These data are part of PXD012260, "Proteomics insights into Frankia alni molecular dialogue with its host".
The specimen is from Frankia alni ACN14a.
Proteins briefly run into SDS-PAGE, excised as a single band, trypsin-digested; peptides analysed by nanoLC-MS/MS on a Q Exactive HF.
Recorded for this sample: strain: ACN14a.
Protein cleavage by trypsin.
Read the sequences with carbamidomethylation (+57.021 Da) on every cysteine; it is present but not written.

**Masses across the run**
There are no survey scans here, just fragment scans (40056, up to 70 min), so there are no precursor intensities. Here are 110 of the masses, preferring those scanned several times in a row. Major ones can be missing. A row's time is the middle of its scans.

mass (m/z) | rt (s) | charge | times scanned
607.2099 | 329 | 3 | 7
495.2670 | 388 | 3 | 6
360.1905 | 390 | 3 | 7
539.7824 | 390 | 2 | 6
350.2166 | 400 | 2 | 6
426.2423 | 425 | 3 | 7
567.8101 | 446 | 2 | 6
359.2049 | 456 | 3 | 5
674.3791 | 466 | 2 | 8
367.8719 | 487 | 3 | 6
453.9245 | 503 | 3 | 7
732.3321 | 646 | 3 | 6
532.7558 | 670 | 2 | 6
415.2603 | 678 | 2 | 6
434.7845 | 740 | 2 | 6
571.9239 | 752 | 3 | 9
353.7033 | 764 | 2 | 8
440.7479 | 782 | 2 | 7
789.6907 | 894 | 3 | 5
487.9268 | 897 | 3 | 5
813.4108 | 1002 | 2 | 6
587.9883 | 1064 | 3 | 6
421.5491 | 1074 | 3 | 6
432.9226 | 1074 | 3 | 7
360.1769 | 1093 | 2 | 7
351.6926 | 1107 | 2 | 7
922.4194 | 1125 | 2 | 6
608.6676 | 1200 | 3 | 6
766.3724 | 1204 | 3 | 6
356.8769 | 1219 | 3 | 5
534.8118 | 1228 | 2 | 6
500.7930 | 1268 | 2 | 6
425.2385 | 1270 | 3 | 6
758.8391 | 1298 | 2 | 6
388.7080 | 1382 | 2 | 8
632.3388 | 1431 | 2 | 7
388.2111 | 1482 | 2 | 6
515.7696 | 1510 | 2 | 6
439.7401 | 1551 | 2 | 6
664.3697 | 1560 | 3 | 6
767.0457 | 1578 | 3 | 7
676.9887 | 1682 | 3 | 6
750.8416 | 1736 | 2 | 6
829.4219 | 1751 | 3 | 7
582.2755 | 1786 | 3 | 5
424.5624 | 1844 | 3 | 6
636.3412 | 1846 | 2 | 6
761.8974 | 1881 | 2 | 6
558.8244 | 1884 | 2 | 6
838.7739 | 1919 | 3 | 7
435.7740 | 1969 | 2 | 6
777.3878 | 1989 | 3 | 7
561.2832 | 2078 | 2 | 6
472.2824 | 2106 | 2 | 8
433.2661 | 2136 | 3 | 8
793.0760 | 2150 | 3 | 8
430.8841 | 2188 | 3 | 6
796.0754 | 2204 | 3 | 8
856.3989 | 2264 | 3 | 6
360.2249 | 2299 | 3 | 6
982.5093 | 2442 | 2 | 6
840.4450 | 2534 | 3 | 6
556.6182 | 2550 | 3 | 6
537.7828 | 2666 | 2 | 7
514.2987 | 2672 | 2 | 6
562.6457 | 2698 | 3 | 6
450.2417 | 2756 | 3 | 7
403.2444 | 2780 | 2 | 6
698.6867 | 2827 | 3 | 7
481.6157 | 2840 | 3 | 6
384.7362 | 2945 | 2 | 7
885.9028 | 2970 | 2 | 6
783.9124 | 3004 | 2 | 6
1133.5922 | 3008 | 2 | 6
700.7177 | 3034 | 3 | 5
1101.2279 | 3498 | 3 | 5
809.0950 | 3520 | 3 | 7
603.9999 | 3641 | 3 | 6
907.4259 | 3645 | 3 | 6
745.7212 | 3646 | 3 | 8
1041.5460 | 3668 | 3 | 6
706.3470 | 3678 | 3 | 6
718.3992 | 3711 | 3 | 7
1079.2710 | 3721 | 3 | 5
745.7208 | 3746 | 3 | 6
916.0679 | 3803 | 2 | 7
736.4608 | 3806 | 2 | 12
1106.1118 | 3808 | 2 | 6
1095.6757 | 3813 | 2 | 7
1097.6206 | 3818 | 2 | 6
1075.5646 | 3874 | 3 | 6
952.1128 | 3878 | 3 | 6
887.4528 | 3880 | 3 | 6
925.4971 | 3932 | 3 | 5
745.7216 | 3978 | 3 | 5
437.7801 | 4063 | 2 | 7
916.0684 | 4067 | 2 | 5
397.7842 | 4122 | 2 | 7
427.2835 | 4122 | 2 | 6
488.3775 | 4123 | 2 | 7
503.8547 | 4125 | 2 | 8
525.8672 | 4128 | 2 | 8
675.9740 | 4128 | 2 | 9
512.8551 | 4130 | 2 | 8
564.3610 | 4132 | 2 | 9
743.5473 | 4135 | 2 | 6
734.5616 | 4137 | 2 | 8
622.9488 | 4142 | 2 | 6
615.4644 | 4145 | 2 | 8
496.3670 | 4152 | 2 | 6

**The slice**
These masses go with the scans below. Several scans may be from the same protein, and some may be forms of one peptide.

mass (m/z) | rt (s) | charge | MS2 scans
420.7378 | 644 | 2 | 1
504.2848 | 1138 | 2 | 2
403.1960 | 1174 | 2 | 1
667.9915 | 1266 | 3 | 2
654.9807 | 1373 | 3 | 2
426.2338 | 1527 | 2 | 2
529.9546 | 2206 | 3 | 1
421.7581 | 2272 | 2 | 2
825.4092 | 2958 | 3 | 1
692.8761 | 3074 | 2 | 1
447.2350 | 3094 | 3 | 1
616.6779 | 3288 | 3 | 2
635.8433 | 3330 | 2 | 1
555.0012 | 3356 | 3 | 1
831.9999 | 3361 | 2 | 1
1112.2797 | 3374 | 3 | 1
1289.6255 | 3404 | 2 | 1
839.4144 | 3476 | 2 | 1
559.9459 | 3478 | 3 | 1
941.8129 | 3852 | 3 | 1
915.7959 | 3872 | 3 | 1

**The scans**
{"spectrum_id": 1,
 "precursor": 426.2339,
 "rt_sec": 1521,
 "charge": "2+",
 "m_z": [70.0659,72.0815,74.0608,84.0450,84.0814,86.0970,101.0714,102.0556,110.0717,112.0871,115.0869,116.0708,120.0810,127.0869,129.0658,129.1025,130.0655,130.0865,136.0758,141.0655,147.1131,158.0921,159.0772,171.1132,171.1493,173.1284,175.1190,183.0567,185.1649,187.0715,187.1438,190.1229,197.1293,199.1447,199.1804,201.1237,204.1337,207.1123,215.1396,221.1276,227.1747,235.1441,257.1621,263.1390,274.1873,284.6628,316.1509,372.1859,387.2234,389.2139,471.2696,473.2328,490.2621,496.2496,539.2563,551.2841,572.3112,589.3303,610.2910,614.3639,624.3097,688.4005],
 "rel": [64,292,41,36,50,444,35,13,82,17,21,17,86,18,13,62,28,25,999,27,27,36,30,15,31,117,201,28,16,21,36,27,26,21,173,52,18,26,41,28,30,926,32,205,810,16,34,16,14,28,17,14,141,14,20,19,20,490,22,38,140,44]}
Peak identities: 175.12 -> y1; 274.19 -> y2; 389.21 -> y3; 490.26 -> y4; 589.33 -> y5; 688.40 -> y6; 263.14 -> b2; 158.09 -> y1-NH3; 257.16 -> y2-NH3; 372.19 -> y3-NH3; 473.23 -> y4-NH3; 235.14 -> a2; 171.15 -> int. VV-CO; 173.13 -> int. VT-CO; 199.14 -> int. VV; 201.12 -> int. VT; 316.15 -> int. VTD; 72.08 -> V immonium; 74.06 -> T immonium; 112.09 -> R-NH3 immonium; 136.08 -> Y immonium
What it could be: {"YVVTDVR": "99%"}

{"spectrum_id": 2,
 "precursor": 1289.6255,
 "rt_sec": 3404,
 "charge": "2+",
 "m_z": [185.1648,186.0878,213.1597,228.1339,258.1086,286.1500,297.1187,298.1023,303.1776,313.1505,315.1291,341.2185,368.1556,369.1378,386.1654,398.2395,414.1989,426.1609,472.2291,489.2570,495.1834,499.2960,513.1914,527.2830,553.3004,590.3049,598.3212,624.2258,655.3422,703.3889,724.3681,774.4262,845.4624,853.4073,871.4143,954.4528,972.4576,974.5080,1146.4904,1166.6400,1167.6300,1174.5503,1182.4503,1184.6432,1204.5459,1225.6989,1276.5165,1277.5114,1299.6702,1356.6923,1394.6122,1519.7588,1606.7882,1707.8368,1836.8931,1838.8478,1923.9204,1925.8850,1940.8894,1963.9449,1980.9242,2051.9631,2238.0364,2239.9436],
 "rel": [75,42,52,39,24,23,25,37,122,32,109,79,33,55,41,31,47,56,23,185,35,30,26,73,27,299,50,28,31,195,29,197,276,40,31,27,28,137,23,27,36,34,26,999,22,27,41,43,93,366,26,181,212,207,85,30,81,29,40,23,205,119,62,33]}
Peak identities: 303.18 -> y2; 489.26 -> y3; 590.30 -> y4; 703.39 -> y5; 774.43 -> y6; 845.46 -> y7; 974.51 -> y8; 1184.64 -> y10; 1299.67 -> y11; 1356.69 -> y12; 1519.76 -> y13; 1606.79 -> y14; 1707.84 -> y15; 1836.89 -> y16; 1923.92 -> y17; 1980.92 -> y18; 2051.96 -> y19; 2238.04 -> y21; 213.16 -> b2; 341.22 -> b3; 398.24 -> b4; 527.28 -> b5; 598.32 -> b6; 655.34 -> b7; 871.41 -> b9; 972.46 -> b10; 1394.61 -> b14; 286.15 -> y2-NH3; 472.23 -> y3-NH3; 1166.64 -> y10-H2O; 1174.55 -> y22-H2O++; 724.37 -> b8-H2O; 853.41 -> b9-H2O; 954.45 -> b10-H2O; 1204.55 -> b12-H2O; 185.16 -> a2; 186.09 -> int. QG; 228.13 -> int. VQ; 258.11 -> int. GEA; 297.12 -> int. QGE-H2O; 315.13 -> int. QGE; 386.17 -> int. QGEA; 414.20 -> int. VQGE
What it could be: {"LVQGEAGSETSYGDPLEAALTWQR": "99%"}

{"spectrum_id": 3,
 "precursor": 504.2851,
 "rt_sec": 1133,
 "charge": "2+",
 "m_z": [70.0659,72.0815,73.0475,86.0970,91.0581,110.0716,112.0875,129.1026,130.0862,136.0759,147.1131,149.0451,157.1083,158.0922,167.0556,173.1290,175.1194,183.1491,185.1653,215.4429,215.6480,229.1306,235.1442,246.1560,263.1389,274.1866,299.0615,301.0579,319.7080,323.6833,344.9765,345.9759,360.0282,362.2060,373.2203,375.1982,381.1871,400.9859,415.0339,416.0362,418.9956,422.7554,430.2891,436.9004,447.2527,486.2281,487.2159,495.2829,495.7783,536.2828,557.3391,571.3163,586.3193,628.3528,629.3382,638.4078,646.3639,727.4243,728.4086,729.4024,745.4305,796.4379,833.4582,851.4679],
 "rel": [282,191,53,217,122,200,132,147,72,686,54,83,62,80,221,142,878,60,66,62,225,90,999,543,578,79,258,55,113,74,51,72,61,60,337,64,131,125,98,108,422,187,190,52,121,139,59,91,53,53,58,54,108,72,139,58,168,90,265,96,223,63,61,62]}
Relative to scan 1, this peptide measures about 156.10 Da heavier. Recurring here: that scan's b2 and y1. Moved by the same mass: that scan's y2 to 430.29 (y3 here), y4 to 646.36 (y5 here), y5 to 745.43 (y6 here).
Peak identities: 175.12 -> y1; 430.29 -> y3; 646.36 -> y5; 323.68 -> y5++; 745.43 -> y6; 373.22 -> y6++; 422.76 -> y7++; 263.14 -> b2; 362.21 -> b3; 833.46 -> b7; 157.11 -> y1-H2O; 158.09 -> y1-NH3; 628.35 -> y5-H2O; 629.34 -> y5-NH3; 727.42 -> y6-H2O; 728.41 -> y6-NH3; 235.14 -> a2; 495.28 -> precursor-H2O++; 495.78 -> precursor-NH3++; 72.08 -> V immonium; 112.09 -> R-NH3 immonium; 136.08 -> Y immonium
What it could be: {"YVVTDVRR": "99%"}

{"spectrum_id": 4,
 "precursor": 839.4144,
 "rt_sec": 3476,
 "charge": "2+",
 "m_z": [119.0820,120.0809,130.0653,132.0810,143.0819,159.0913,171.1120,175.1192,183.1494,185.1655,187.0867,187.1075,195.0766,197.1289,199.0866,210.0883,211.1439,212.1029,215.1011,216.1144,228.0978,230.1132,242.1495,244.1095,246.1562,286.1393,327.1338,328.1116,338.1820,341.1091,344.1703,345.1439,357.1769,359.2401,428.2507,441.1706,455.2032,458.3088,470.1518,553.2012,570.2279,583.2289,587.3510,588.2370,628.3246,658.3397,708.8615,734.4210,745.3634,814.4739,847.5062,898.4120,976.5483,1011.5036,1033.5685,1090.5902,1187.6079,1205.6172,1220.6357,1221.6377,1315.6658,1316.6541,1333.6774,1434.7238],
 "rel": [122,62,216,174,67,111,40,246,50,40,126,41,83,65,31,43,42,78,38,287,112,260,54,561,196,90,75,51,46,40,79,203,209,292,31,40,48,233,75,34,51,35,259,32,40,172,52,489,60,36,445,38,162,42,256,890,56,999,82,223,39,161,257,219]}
Peak identities: 175.12 -> y1; 246.16 -> y2; 359.24 -> y3; 458.31 -> y4; 587.35 -> y5; 734.42 -> y6; 847.51 -> y7; 976.55 -> y8; 1033.57 -> y9; 1090.59 -> y10; 1205.62 -> y11; 1333.68 -> y12; 1434.72 -> y13; 244.11 -> b2; 588.24 -> b5; 1187.61 -> y11-H2O; 1315.67 -> y12-H2O; 1316.65 -> y12-NH3; 658.34 -> y12-H2O++; 708.86 -> y13-H2O++; 455.20 -> b4-H2O; 570.23 -> b5-H2O; 216.11 -> a2; 212.10 -> int. TQ-H2O; 230.11 -> int. TQ; 357.18 -> int. GGEL; 120.08 -> F immonium; 159.09 -> W immonium
What it could be: {"GWTQDGGELFEVLAR": "99%"}

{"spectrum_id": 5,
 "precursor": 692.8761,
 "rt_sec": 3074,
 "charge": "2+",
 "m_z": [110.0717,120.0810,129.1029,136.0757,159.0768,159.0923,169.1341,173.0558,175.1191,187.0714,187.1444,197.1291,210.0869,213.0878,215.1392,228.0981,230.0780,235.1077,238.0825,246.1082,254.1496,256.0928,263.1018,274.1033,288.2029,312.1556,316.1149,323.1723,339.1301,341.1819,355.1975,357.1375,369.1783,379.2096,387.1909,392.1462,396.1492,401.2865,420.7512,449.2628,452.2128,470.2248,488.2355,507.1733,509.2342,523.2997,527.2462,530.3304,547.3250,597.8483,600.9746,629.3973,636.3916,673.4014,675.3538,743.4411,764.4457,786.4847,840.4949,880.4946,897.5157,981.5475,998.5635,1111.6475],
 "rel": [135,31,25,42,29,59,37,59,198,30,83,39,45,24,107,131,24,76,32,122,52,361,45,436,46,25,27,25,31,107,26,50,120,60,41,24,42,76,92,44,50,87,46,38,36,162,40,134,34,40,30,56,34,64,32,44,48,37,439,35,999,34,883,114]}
Peak identities: 175.12 -> y1; 288.20 -> y2; 401.29 -> y3; 530.33 -> y4; 629.40 -> y5; 743.44 -> y6; 840.49 -> y7; 420.75 -> y7++; 897.52 -> y8; 449.26 -> y8++; 998.56 -> y9; 1111.65 -> y10; 173.06 -> b2; 274.10 -> b3; 387.19 -> b4; 488.24 -> b5; 880.49 -> y8-NH3; 547.33 -> y10-H2O++; 597.85 -> y11-H2O++; 256.09 -> b3-H2O; 369.18 -> b4-H2O; 470.22 -> b5-H2O; 527.25 -> b6-H2O; 246.11 -> a3; 159.08 -> int. GT; 187.14 -> int. TL-CO; 197.13 -> int. TL-H2O; 215.14 -> int. TL
What it could be: {"DGTLTGPNVELLR": "99%"}
Probable co-eluting peptide: DFEDIQIPPGPR (2+, m/z 692.35): 263.10 -> b2; 392.15 -> b3; 507.17 -> b4; 523.30 -> y5; 764.45 -> y7

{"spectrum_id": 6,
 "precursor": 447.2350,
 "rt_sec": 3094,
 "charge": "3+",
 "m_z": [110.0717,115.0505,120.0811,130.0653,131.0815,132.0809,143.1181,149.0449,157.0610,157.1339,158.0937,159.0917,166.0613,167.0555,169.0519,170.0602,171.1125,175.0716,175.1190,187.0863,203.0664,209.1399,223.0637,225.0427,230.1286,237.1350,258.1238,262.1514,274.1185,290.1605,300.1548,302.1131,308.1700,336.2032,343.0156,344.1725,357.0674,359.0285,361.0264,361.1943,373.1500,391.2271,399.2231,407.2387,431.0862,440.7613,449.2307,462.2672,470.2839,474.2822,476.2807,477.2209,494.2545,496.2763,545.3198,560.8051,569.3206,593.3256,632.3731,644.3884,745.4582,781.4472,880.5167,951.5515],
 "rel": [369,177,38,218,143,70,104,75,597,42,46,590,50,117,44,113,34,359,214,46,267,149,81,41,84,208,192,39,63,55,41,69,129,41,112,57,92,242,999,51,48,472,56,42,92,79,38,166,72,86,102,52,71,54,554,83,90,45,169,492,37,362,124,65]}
Peak identities: 175.12 -> y1; 361.19 -> y2; 474.28 -> y3; 545.32 -> y4; 644.39 -> y5; 781.45 -> y6; 391.23 -> y6++; 880.52 -> y7; 440.76 -> y7++; 951.55 -> y8; 476.28 -> y8++; 569.32 -> y9++; 203.07 -> b2; 158.09 -> y1-NH3; 344.17 -> y2-NH3; 560.81 -> y9-NH3++; 175.07 -> a2; 143.12 -> int. AV-CO; 171.11 -> int. AV; 209.14 -> int. VH-CO; 230.13 -> int. WA-CO; 237.14 -> int. VH; 258.12 -> int. WA; 274.12 -> int. DW-CO; 302.11 -> int. DW; 308.17 -> int. AVH; 336.20 -> int. VHV; 373.15 -> int. DWA; 407.24 -> int. AVHV; 494.25 -> int. WAVH; 110.07 -> H immonium; 159.09 -> W immonium
What it could be: {"SDWAVHVALWR": "99%"}

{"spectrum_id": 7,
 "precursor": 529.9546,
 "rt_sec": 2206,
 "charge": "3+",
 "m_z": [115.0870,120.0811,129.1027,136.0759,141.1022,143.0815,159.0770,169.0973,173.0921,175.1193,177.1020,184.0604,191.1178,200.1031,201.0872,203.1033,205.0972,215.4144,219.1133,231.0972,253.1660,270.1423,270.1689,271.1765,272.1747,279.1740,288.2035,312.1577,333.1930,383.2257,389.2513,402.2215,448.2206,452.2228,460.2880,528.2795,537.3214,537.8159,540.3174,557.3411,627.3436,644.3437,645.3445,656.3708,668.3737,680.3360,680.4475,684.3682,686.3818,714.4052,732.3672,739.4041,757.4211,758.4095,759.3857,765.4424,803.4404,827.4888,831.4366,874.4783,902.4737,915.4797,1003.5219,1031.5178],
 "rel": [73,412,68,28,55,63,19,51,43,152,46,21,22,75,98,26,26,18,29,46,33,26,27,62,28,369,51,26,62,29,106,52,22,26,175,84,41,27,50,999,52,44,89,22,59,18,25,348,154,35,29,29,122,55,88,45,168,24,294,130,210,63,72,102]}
Peak identities: 175.12 -> y1; 288.20 -> y2; 389.25 -> y3; 460.29 -> y4; 557.34 -> y5; 279.17 -> y5++; 686.38 -> y6; 757.42 -> y7; 528.28 -> b4; 627.34 -> b5; 684.37 -> b6; 831.44 -> b7; 902.47 -> b8; 1031.52 -> b9; 271.18 -> y2-NH3; 540.32 -> y5-NH3; 270.17 -> y5-H2O++; 668.37 -> y6-H2O; 739.40 -> y7-H2O; 253.17 -> b2-NH3; 191.12 -> b3-H2O++; 656.37 -> a6; 803.44 -> a7; 874.48 -> a8; 1003.52 -> a9; 141.10 -> int. PA-CO; 169.10 -> int. PA; 173.09 -> int. AT; 177.10 -> int. GF-CO; 201.09 -> int. AE; 205.10 -> int. GF; 219.11 -> int. FA; 120.08 -> F immonium
What it could be: {"IREEVGFAEPATLR": "99%"}

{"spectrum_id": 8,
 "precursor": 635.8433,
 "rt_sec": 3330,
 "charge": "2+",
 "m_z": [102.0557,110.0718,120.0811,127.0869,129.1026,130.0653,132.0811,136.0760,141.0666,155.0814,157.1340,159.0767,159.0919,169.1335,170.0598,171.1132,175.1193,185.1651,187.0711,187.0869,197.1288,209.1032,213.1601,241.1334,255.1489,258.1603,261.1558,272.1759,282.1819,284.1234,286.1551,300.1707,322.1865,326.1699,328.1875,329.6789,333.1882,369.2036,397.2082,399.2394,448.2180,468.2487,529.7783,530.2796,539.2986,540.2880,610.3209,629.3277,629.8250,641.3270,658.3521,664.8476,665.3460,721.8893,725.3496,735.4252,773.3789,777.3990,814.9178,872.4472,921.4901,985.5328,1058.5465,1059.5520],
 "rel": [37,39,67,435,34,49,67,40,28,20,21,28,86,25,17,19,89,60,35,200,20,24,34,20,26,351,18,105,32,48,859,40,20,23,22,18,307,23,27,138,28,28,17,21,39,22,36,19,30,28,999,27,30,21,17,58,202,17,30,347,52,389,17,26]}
Peak identities: 175.12 -> y1; 333.19 -> y3; 448.22 -> y4; 658.35 -> y6; 329.68 -> y6++; 773.38 -> y7; 872.45 -> y8; 985.53 -> y9; 286.16 -> b2; 399.24 -> b3; 641.33 -> y6-NH3; 258.16 -> a2; 141.07 -> int. GT-H2O; 159.08 -> int. GT; 185.17 -> int. IV-CO; 213.16 -> int. IV; 272.18 -> int. WI-CO; 300.17 -> int. WI; 326.17 -> int. DPL; 328.19 -> int. IVD; 159.09 -> W immonium
What it could be: {"VWIVDPLDGTR": "99%"}

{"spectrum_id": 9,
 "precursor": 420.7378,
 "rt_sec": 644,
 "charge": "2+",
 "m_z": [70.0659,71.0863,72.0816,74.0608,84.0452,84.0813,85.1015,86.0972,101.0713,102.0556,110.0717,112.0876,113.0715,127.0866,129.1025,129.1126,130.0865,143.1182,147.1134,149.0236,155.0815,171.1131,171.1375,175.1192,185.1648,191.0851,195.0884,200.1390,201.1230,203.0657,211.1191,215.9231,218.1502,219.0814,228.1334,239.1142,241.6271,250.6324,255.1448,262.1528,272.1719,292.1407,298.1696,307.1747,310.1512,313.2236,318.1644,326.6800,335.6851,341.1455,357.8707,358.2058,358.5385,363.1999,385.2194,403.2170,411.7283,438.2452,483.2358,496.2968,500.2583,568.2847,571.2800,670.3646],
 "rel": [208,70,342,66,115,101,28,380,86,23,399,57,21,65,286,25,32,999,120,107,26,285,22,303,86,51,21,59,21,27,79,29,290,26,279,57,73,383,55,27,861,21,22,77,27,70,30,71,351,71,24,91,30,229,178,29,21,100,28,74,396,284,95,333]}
Peak identities: 175.12 -> y1; 262.15 -> y2; 363.20 -> y3; 500.26 -> y4; 250.63 -> y4++; 307.17 -> y5++; 670.36 -> y6; 335.69 -> y6++; 385.22 -> y7++; 171.11 -> b2; 228.13 -> b3; 483.24 -> y4-NH3; 241.63 -> y4-H2O++; 298.17 -> y5-H2O++; 326.68 -> y6-H2O++; 143.12 -> a2; 200.14 -> a3; 411.73 -> precursor-H2O++; 211.12 -> int. HT-CO; 239.11 -> int. HT; 72.08 -> V immonium; 74.06 -> T immonium; 86.10 -> L/I immonium; 110.07 -> H immonium; 112.09 -> R-NH3 immonium; 129.11 -> R immonium
What it could be: {"AVGLHTSR": "99%"}

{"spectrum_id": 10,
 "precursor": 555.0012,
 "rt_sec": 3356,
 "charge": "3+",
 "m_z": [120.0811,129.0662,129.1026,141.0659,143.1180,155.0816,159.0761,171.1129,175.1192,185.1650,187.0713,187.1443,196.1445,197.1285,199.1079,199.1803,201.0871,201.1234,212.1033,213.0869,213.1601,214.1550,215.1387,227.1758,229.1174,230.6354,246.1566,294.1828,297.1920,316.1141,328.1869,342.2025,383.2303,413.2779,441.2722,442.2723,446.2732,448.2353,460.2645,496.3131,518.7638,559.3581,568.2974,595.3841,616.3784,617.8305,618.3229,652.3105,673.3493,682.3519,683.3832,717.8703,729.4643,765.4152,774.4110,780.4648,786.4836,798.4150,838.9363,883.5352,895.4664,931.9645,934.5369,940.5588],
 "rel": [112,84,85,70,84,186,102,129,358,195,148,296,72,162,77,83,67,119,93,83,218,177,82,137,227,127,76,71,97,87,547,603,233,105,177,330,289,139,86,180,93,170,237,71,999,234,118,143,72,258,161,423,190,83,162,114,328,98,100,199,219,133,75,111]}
Peak identities: 175.12 -> y1; 246.16 -> y2; 446.27 -> y4; 559.36 -> y5; 616.38 -> y6; 729.46 -> y7; 786.48 -> y8; 883.54 -> y9; 442.27 -> y9++; 940.56 -> y10; 199.11 -> b2; 383.23 -> b4; 496.31 -> b5; 595.38 -> b6; 780.46 -> b9; 934.54 -> b11; 294.18 -> b3-H2O; 171.11 -> a2; 212.10 -> int. GPG
What it could be: {"PTIAIVGAGPGLGLSIAR": "99%"}

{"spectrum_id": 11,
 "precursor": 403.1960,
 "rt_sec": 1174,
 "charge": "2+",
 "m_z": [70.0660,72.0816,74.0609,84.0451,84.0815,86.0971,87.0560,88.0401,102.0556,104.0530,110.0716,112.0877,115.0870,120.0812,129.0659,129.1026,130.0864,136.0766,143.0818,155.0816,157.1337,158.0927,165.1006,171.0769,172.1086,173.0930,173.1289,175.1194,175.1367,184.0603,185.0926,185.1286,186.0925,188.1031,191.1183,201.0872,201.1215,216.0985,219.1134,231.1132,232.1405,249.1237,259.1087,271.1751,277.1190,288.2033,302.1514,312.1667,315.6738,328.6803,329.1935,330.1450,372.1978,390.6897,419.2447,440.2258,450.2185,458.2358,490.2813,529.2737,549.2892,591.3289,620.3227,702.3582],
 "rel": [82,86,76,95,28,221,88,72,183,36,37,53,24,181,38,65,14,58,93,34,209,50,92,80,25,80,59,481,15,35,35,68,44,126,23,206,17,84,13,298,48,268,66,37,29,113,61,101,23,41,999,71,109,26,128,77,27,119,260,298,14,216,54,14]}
Peak identities: 175.12 -> y1; 232.14 -> y2; 329.19 -> y3; 458.24 -> y4; 529.27 -> y5; 277.12 -> b2; 158.09 -> y1-NH3; 312.17 -> y3-NH3; 440.23 -> y4-H2O; 259.11 -> b2-H2O; 330.15 -> b3-H2O; 102.06 -> a1; 249.12 -> a2; 155.08 -> int. PG; 173.09 -> int. AE-CO; 191.12 -> int. FA-CO; 201.09 -> int. AE; 219.11 -> int. FA; 70.07 -> P immonium; 84.05 -> E-H2O immonium; 112.09 -> R-NH3 immonium; 120.08 -> F immonium
What it could be: {"EFAEPGR": "99%"}

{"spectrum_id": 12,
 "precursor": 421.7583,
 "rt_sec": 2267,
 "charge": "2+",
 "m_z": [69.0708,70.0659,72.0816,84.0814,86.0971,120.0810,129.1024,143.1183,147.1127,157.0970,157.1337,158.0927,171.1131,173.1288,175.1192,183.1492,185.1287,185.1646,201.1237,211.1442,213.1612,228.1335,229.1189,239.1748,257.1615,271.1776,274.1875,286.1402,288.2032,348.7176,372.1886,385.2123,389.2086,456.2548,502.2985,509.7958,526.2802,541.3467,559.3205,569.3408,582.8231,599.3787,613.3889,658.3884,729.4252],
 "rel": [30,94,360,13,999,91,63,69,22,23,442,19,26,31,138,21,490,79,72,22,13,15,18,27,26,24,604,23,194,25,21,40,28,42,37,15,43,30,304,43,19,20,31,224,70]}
Peak identities: 175.12 -> y1; 274.19 -> y2; 502.30 -> y4; 559.32 -> y5; 658.39 -> y6; 729.43 -> y7; 185.13 -> b2; 158.09 -> y1-NH3; 257.16 -> y2-NH3; 372.19 -> y3-NH3; 157.13 -> a2; 129.10 -> int. VG-CO; 143.12 -> int. AV-CO; 157.10 -> int. VG; 171.11 -> int. AV; 201.12 -> int. LD-CO; 228.13 -> int. AVG; 229.12 -> int. LD; 286.14 -> int. GLD; 72.08 -> V immonium; 86.10 -> L/I immonium
What it could be: {"IAVGLDVR": "99%"}

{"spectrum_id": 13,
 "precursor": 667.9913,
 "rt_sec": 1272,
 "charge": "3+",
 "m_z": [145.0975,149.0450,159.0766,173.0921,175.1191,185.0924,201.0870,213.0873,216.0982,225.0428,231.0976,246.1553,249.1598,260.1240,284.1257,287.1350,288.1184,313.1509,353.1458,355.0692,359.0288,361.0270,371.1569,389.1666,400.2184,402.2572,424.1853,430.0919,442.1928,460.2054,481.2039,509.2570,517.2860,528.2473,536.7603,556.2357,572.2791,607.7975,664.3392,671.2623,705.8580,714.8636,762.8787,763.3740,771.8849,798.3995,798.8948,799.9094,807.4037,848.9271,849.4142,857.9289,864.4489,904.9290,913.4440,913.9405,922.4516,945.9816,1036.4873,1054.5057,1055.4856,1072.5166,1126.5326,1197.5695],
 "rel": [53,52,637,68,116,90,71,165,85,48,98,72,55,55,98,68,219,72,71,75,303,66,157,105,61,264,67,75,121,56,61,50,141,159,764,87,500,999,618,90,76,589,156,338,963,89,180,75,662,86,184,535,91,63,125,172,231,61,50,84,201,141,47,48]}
Peak identities: -
What it could be: unassigned

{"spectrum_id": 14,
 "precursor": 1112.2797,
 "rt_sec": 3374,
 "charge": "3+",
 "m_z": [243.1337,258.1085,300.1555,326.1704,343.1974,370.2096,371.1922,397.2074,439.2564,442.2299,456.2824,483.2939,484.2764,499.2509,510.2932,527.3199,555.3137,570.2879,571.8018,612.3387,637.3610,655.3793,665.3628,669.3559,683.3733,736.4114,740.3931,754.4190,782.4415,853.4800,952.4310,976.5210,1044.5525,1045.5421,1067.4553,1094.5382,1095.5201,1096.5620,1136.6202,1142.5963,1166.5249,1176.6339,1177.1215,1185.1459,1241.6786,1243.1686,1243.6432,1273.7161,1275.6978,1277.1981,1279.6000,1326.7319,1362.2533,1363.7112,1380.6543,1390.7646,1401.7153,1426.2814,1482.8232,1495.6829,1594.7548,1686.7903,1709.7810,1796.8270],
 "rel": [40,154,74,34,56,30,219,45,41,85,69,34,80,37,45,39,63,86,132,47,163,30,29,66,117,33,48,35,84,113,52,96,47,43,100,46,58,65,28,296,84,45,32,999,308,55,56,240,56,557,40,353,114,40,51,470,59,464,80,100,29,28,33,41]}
Peak identities: 736.41 -> y8; 1273.72 -> y14; 637.36 -> y14++; 1044.55 -> y23++; 1136.62 -> y25++; 1185.15 -> y26++; 1241.68 -> y27++; 1277.20 -> y28++; 1326.73 -> y29++; 1362.25 -> y30++; 1390.76 -> y31++; 1426.28 -> y32++; 1482.82 -> y33++; 258.11 -> b3; 371.19 -> b4; 484.28 -> b5; 555.31 -> b6; 612.34 -> b7; 683.37 -> b8; 782.44 -> b9; 853.48 -> b10; 1176.63 -> y26-NH3++; 665.36 -> b8-H2O; 343.20 -> a4; 456.28 -> a5; 527.32 -> a6; 655.38 -> a8; 243.13 -> int. EL; 300.16 -> int. GEL
What it could be: {"AGELIAGAVALPALNVTLSAGGDAPAAARPAAAGPPR": "90%"}
Probable co-eluting peptide: GQGDASDVDTLVDACDNIFGR (2+, m/z 1112.99): 952.43 -> y8; 1067.46 -> y9; 1166.52 -> y10; 1380.65 -> y12; 1495.68 -> y13; 1594.75 -> y14; 1709.78 -> y15

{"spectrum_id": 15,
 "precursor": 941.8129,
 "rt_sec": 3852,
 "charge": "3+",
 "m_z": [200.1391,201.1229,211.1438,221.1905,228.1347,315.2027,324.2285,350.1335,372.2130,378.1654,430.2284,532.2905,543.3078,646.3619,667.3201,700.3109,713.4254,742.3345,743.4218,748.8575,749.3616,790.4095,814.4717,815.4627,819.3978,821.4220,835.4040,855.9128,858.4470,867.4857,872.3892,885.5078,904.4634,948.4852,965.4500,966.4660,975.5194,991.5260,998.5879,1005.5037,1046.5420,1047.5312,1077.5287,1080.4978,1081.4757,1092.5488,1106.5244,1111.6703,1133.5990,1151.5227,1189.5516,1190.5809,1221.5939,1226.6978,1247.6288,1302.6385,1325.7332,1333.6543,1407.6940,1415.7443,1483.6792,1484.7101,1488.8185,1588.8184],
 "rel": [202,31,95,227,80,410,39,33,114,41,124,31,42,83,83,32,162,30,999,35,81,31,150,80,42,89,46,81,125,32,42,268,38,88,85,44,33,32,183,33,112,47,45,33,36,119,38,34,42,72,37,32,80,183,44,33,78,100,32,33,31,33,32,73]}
Peak identities: -
What it could be: unidentified

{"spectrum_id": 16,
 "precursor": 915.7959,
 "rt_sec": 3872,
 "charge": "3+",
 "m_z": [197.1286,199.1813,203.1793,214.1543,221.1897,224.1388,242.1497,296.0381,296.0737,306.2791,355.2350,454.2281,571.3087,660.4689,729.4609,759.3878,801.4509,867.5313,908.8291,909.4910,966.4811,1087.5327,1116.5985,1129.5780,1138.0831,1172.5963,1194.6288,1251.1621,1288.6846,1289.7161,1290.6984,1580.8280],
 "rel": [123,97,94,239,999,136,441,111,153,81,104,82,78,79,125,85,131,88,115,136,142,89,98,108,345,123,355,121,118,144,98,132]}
Peak identities: 801.45 -> y9; 1116.60 -> y12; 966.48 -> y20++; 1087.53 -> y22++; 1172.60 -> y24++; 571.31 -> b6; 454.23 -> b5-H2O
What it could be: {"SVDVAVELSGGIRDDDSLDAALATGAAR isolated at M+1": "60%"}

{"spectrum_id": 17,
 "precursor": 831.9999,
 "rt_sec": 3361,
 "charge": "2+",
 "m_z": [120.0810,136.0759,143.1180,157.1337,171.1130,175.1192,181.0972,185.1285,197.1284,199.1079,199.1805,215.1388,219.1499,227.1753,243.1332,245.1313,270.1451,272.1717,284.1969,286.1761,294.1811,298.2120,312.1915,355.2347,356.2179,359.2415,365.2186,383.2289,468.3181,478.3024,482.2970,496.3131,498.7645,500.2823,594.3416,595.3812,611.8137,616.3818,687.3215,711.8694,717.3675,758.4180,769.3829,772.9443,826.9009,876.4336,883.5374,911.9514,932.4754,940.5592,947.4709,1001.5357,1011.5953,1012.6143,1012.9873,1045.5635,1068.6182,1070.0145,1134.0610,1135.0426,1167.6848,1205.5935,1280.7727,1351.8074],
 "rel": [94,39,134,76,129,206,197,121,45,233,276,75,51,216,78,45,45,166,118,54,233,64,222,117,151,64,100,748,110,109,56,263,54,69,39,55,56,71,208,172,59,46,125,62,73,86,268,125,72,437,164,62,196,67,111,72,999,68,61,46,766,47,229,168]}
The same neutral mass as scan 10, at another charge and at about the same time. Shared peaks include that scan's b2, b4, b5, b6, y1, y6, y9 and y10.
Peak identities: 175.12 -> y1; 359.24 -> y3; 616.38 -> y6; 883.54 -> y9; 940.56 -> y10; 1011.60 -> y11; 1068.62 -> y12; 1167.68 -> y13; 1280.77 -> y14; 1351.81 -> y15; 199.11 -> b2; 312.19 -> b3; 383.23 -> b4; 496.31 -> b5; 595.38 -> b6; 181.10 -> b2-H2O; 294.18 -> b3-H2O; 365.22 -> b4-H2O; 478.30 -> b5-H2O; 171.11 -> a2; 284.20 -> a3; 355.23 -> a4; 468.32 -> a5; 157.13 -> int. IA-CO; 185.13 -> int. IA; 197.13 -> int. TI-H2O; 215.14 -> int. TI; 286.18 -> int. TIA; 298.21 -> int. IAI
What it could be: {"PTIAIVGAGPGLGLSIAR": "99%"}

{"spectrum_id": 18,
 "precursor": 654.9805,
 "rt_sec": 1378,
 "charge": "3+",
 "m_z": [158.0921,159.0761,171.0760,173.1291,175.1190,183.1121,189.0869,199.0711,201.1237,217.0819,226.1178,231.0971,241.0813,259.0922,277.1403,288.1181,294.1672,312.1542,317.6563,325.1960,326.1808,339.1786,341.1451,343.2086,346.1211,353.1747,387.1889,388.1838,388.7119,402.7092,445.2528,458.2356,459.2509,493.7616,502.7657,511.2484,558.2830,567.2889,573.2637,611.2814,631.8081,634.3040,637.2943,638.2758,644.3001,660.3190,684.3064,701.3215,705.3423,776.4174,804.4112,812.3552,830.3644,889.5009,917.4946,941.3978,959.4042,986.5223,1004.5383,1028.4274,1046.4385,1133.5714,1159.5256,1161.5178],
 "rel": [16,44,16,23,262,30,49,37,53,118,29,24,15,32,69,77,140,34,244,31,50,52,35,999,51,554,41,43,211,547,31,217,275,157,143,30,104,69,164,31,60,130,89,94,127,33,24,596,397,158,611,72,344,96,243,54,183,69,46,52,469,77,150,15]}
Peak identities: 175.12 -> y1; 343.21 -> y3; 458.24 -> y4; 573.26 -> y5; 644.30 -> y6; 701.32 -> y7; 830.36 -> y8; 959.40 -> y9; 1046.44 -> y10; 1159.53 -> y11; 294.17 -> b2; 634.30 -> b5; 317.66 -> b5++; 705.34 -> b6; 353.17 -> b6++; 804.41 -> b7; 402.71 -> b7++; 917.49 -> b8; 459.25 -> b8++; 502.77 -> b9++; 1133.57 -> b10; 567.29 -> b10++; 631.81 -> b11++; 660.32 -> b12++; 158.09 -> y1-NH3; 325.20 -> y3-H2O; 326.18 -> y3-NH3; 812.36 -> y8-H2O; 941.40 -> y9-H2O; 1028.43 -> y10-H2O; 277.14 -> b2-NH3; 986.52 -> b9-H2O; 493.76 -> b9-H2O++; 558.28 -> b10-H2O++; 776.42 -> a7; 889.50 -> a8; 173.13 -> int. LS-CO; 183.11 -> int. LS-H2O; 189.09 -> int. SE-CO; 199.07 -> int. SE-H2O; 201.12 -> int. LS; 217.08 -> int. SE; 226.12 -> int. PQ; 231.10 -> int. EE-CO; 241.08 -> int. EE-H2O; 259.09 -> int. EE; 341.15 -> int. PQD; 511.25 -> int. PQDAV
What it could be: {"HRPQDAVLSEEGADDPAR": "99%"}

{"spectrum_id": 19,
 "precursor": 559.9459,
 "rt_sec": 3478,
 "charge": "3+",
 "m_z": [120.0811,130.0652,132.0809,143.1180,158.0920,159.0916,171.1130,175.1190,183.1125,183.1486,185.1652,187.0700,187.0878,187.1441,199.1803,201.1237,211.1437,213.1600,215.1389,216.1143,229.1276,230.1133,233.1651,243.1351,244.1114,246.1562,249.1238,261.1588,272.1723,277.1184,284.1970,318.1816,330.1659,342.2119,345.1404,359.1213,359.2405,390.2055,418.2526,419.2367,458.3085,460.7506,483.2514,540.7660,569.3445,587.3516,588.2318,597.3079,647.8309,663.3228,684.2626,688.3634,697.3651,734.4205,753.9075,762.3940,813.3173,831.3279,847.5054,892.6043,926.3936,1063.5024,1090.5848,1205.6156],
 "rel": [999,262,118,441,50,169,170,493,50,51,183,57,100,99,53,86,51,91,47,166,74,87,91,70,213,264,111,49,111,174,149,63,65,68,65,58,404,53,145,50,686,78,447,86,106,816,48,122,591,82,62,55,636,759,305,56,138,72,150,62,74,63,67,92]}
Same neutral mass as scan 4, in a different charge state and at about the same time. The peaks in common include that scan's y2, y3, y4, y5, y6, y7, y10 and y11.
Peak identities: 175.12 -> y1; 246.16 -> y2; 359.24 -> y3; 458.31 -> y4; 587.35 -> y5; 734.42 -> y6; 847.51 -> y7; 1090.58 -> y10; 1205.62 -> y11; 244.11 -> b2; 831.33 -> b8; 158.09 -> y1-NH3; 229.13 -> y2-NH3; 342.21 -> y3-NH3; 569.34 -> y5-H2O; 813.32 -> b8-H2O; 926.39 -> b9-H2O; 216.11 -> a2; 185.17 -> int. VL-CO; 187.07 -> int. GE; 213.16 -> int. VL; 215.14 -> int. EL-CO; 230.11 -> int. TQ; 233.17 -> int. LF-CO; 243.14 -> int. EL; 249.12 -> int. FE-CO; 261.16 -> int. LF; 277.12 -> int. FE; 284.20 -> int. VLA; 345.14 -> int. TQD; 359.12 -> int. DGGE; 390.21 -> int. ELF; 120.08 -> F immonium; 159.09 -> W immonium
What it could be: {"GWTQDGGELFEVLAR": "99%"}

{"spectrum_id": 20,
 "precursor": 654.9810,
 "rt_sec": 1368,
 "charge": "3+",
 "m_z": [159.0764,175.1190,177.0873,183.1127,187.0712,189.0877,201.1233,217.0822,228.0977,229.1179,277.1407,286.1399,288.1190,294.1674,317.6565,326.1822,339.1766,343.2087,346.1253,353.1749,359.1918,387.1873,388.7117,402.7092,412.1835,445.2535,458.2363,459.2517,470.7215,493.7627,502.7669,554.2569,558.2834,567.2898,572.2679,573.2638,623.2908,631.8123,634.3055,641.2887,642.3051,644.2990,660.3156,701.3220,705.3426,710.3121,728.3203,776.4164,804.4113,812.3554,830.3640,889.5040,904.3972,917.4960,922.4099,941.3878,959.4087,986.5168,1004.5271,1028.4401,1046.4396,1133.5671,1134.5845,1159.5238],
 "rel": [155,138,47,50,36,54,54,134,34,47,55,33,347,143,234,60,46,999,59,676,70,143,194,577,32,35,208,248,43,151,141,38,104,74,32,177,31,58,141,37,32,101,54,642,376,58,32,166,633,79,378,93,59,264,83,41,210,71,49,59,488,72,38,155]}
The same precursor as scan 18 and at about the same time. The peaks in common include that scan's y4, y5, y6, y7, y8, y9, y10 and y11.
Peak identities: 175.12 -> y1; 343.21 -> y3; 458.24 -> y4; 573.26 -> y5; 644.30 -> y6; 701.32 -> y7; 830.36 -> y8; 959.41 -> y9; 1046.44 -> y10; 1159.52 -> y11; 294.17 -> b2; 634.31 -> b5; 317.66 -> b5++; 705.34 -> b6; 353.17 -> b6++; 804.41 -> b7; 402.71 -> b7++; 917.50 -> b8; 459.25 -> b8++; 1004.53 -> b9; 502.77 -> b9++; 1133.57 -> b10; 567.29 -> b10++; 631.81 -> b11++; 660.32 -> b12++; 326.18 -> y3-NH3; 812.36 -> y8-H2O; 941.39 -> y9-H2O; 277.14 -> b2-NH3; 986.52 -> b9-H2O; 493.76 -> b9-H2O++; 558.28 -> b10-H2O++; 623.29 -> b11-NH3++; 776.42 -> a7; 889.50 -> a8; 183.11 -> int. LS-H2O; 187.07 -> int. DA; 189.09 -> int. SE-CO; 201.12 -> int. LS; 217.08 -> int. SE; 286.14 -> int. DAV; 346.13 -> int. SEE; 412.18 -> int. PQDA
What it could be: {"HRPQDAVLSEEGADDPAR": "99%"}
Probable co-eluting peptide: TGEVPSASGTASSAS (2+, m/z 654.80): 159.08 -> b2; 177.09 -> y2; 288.12 -> b3; 387.19 -> b4; 642.31 -> b7; 922.41 -> y11

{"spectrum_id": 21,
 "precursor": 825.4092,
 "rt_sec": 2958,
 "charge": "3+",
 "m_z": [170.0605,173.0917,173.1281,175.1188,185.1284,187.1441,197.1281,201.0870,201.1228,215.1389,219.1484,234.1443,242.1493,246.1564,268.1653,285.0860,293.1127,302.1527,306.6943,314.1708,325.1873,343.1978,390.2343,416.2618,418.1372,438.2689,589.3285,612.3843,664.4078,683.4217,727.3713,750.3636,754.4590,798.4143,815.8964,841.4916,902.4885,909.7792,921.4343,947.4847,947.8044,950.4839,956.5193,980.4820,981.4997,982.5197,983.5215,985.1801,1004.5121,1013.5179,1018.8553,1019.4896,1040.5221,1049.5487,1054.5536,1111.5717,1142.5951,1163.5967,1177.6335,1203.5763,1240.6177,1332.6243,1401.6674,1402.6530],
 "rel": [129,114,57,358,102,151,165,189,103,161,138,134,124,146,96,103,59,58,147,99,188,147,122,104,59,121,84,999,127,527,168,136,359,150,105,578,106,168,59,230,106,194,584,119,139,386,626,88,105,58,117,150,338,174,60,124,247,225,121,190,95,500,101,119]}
Peak identities: 175.12 -> y1; 246.16 -> y2; 416.26 -> y4; 612.38 -> y6; 306.69 -> y6++; 683.42 -> y7; 754.46 -> y8; 841.49 -> y9; 956.52 -> y10; 1142.60 -> y11; 201.09 -> b2; 314.17 -> b3; 727.37 -> b6; 798.41 -> b7; 1040.52 -> b10; 1203.58 -> b11; 1332.62 -> b12; 173.09 -> a2; 197.13 -> int. PV; 242.15 -> int. AVA; 268.17 -> int. APV; 293.11 -> int. YE; 438.27 -> int. PVAVA
What it could be: {"AEIYLHAGGQYEWDSAAPVAVAR": "99%"}

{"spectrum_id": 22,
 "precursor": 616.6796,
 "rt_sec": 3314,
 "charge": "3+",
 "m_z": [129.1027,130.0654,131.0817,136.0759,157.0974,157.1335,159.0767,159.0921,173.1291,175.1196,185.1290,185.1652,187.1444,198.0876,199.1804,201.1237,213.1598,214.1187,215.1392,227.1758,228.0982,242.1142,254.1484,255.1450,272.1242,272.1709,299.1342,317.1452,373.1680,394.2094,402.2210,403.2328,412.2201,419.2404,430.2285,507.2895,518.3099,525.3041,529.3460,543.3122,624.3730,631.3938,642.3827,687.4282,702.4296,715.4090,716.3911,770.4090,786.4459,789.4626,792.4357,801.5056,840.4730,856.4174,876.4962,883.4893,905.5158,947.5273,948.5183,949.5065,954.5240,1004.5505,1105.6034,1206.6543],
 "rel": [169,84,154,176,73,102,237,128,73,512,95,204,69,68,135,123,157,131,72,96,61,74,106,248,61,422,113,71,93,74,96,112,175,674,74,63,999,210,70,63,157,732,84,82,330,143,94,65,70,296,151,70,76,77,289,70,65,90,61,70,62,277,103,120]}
Peak identities: 175.12 -> y1; 272.17 -> y2; 419.24 -> y3; 518.31 -> y4; 631.39 -> y5; 702.43 -> y6; 789.46 -> y7; 876.50 -> y8; 947.53 -> y9; 1004.55 -> y10; 1105.60 -> y11; 1206.65 -> y12; 159.08 -> b2; 317.15 -> b4; 430.23 -> b5; 543.31 -> b6; 642.38 -> b7; 255.15 -> y2-NH3; 198.09 -> b3-H2O; 299.13 -> b4-H2O; 412.22 -> b5-H2O; 525.30 -> b6-H2O; 624.37 -> b7-H2O; 883.49 -> b10-H2O; 954.52 -> b11-H2O; 131.08 -> a2; 157.13 -> int. AL-CO; 173.13 -> int. VT-CO; 185.13 -> int. AL; 185.17 -> int. LV-CO; 187.14 -> int. TL-CO; 199.18 -> int. LL-CO; 201.12 -> int. VT; 213.16 -> int. LV; 215.14 -> int. TL; 227.18 -> int. LL
What it could be: {"GTGTLLVTTGASSALVFPR": "99%"}
Probable co-eluting peptide: GVDVTGAAVEYAGEGLLAR (3+, m/z 616.65): 157.10 -> b2; 272.12 -> b3; 529.35 -> y5; 715.41 -> y7; 770.41 -> b9; 786.45 -> y8; 949.51 -> y9

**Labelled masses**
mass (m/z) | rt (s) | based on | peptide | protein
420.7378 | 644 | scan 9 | AVGLHTSR | CysQ protein homolog (Q0RNY0)
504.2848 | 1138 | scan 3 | YVVTDVRR | hisA
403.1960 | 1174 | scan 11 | EFAEPGR | CysQ protein homolog (Q0RNY0)
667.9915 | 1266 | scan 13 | unassigned | -
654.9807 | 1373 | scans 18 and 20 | HRPQDAVLSEEGADDPAR | CysQ protein homolog (Q0RNY0)
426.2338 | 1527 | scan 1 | YVVTDVR | hisA
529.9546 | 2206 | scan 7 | IREEVGFAEPATLR | CysQ protein homolog (Q0RNY0)
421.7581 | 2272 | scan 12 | IAVGLDVR | hisA
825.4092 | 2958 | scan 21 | AEIYLHAGGQYEWDSAAPVAVAR | CysQ protein homolog (Q0RNY0)
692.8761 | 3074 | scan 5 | DGTLTGPNVELLR | hisA
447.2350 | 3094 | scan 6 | SDWAVHVALWR | CysQ protein homolog (Q0RNY0)
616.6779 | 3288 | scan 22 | GTGTLLVTTGASSALVFPR | Short chain dehydrogenase (Q0RMY1)
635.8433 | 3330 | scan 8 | VWIVDPLDGTR | CysQ protein homolog (Q0RNY0)
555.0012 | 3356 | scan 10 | PTIAIVGAGPGLGLSIAR | Short chain dehydrogenase (Q0RMY1)
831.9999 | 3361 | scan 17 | PTIAIVGAGPGLGLSIAR | Short chain dehydrogenase (Q0RMY1)
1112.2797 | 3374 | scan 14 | AGELIAGAVALPALNVTLSAGGDAPAAARPAAAGPPR | CysQ protein homolog (Q0RNY0)
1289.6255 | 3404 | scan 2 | LVQGEAGSETSYGDPLEAALTWQR | hisA
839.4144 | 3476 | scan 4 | GWTQDGGELFEVLAR | hisA
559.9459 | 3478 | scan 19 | GWTQDGGELFEVLAR | hisA
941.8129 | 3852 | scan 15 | unassigned | -
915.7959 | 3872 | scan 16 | SVDVAVELSGGIRDDDSLDAALATGAAR isolated at M+1 (uncertain) | hisA, if the peptide is right

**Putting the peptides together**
- Scans 1, 2, 3, 4, 5, 12 and 19: 6 peptides of 1-(5-phosphoribosyl)-5-[(5-phosphoribosylamino)methylideneamino] imidazole-4-carboxamide isomerase (hisA, Q0RFX1). These scans cover residues 22-45, 127-134, 142-156 and 165-185 of its 245 residues. Scan 16 may belong here too.
- Scans 6, 7, 8, 9, 11, 14, 18, 20 and 21: 8 peptides of CysQ protein homolog (FRAAL2107, Q0RNY0). These scans cover residues 47-60, 78-95, 101-166 and 207-237 of its 277 residues.
- Scans 10, 17 and 22: 2 peptides of Short chain dehydrogenase (FRAAL2466, Q0RMY1). These scans cover residues 2-19 and 135-153 of its 224 residues.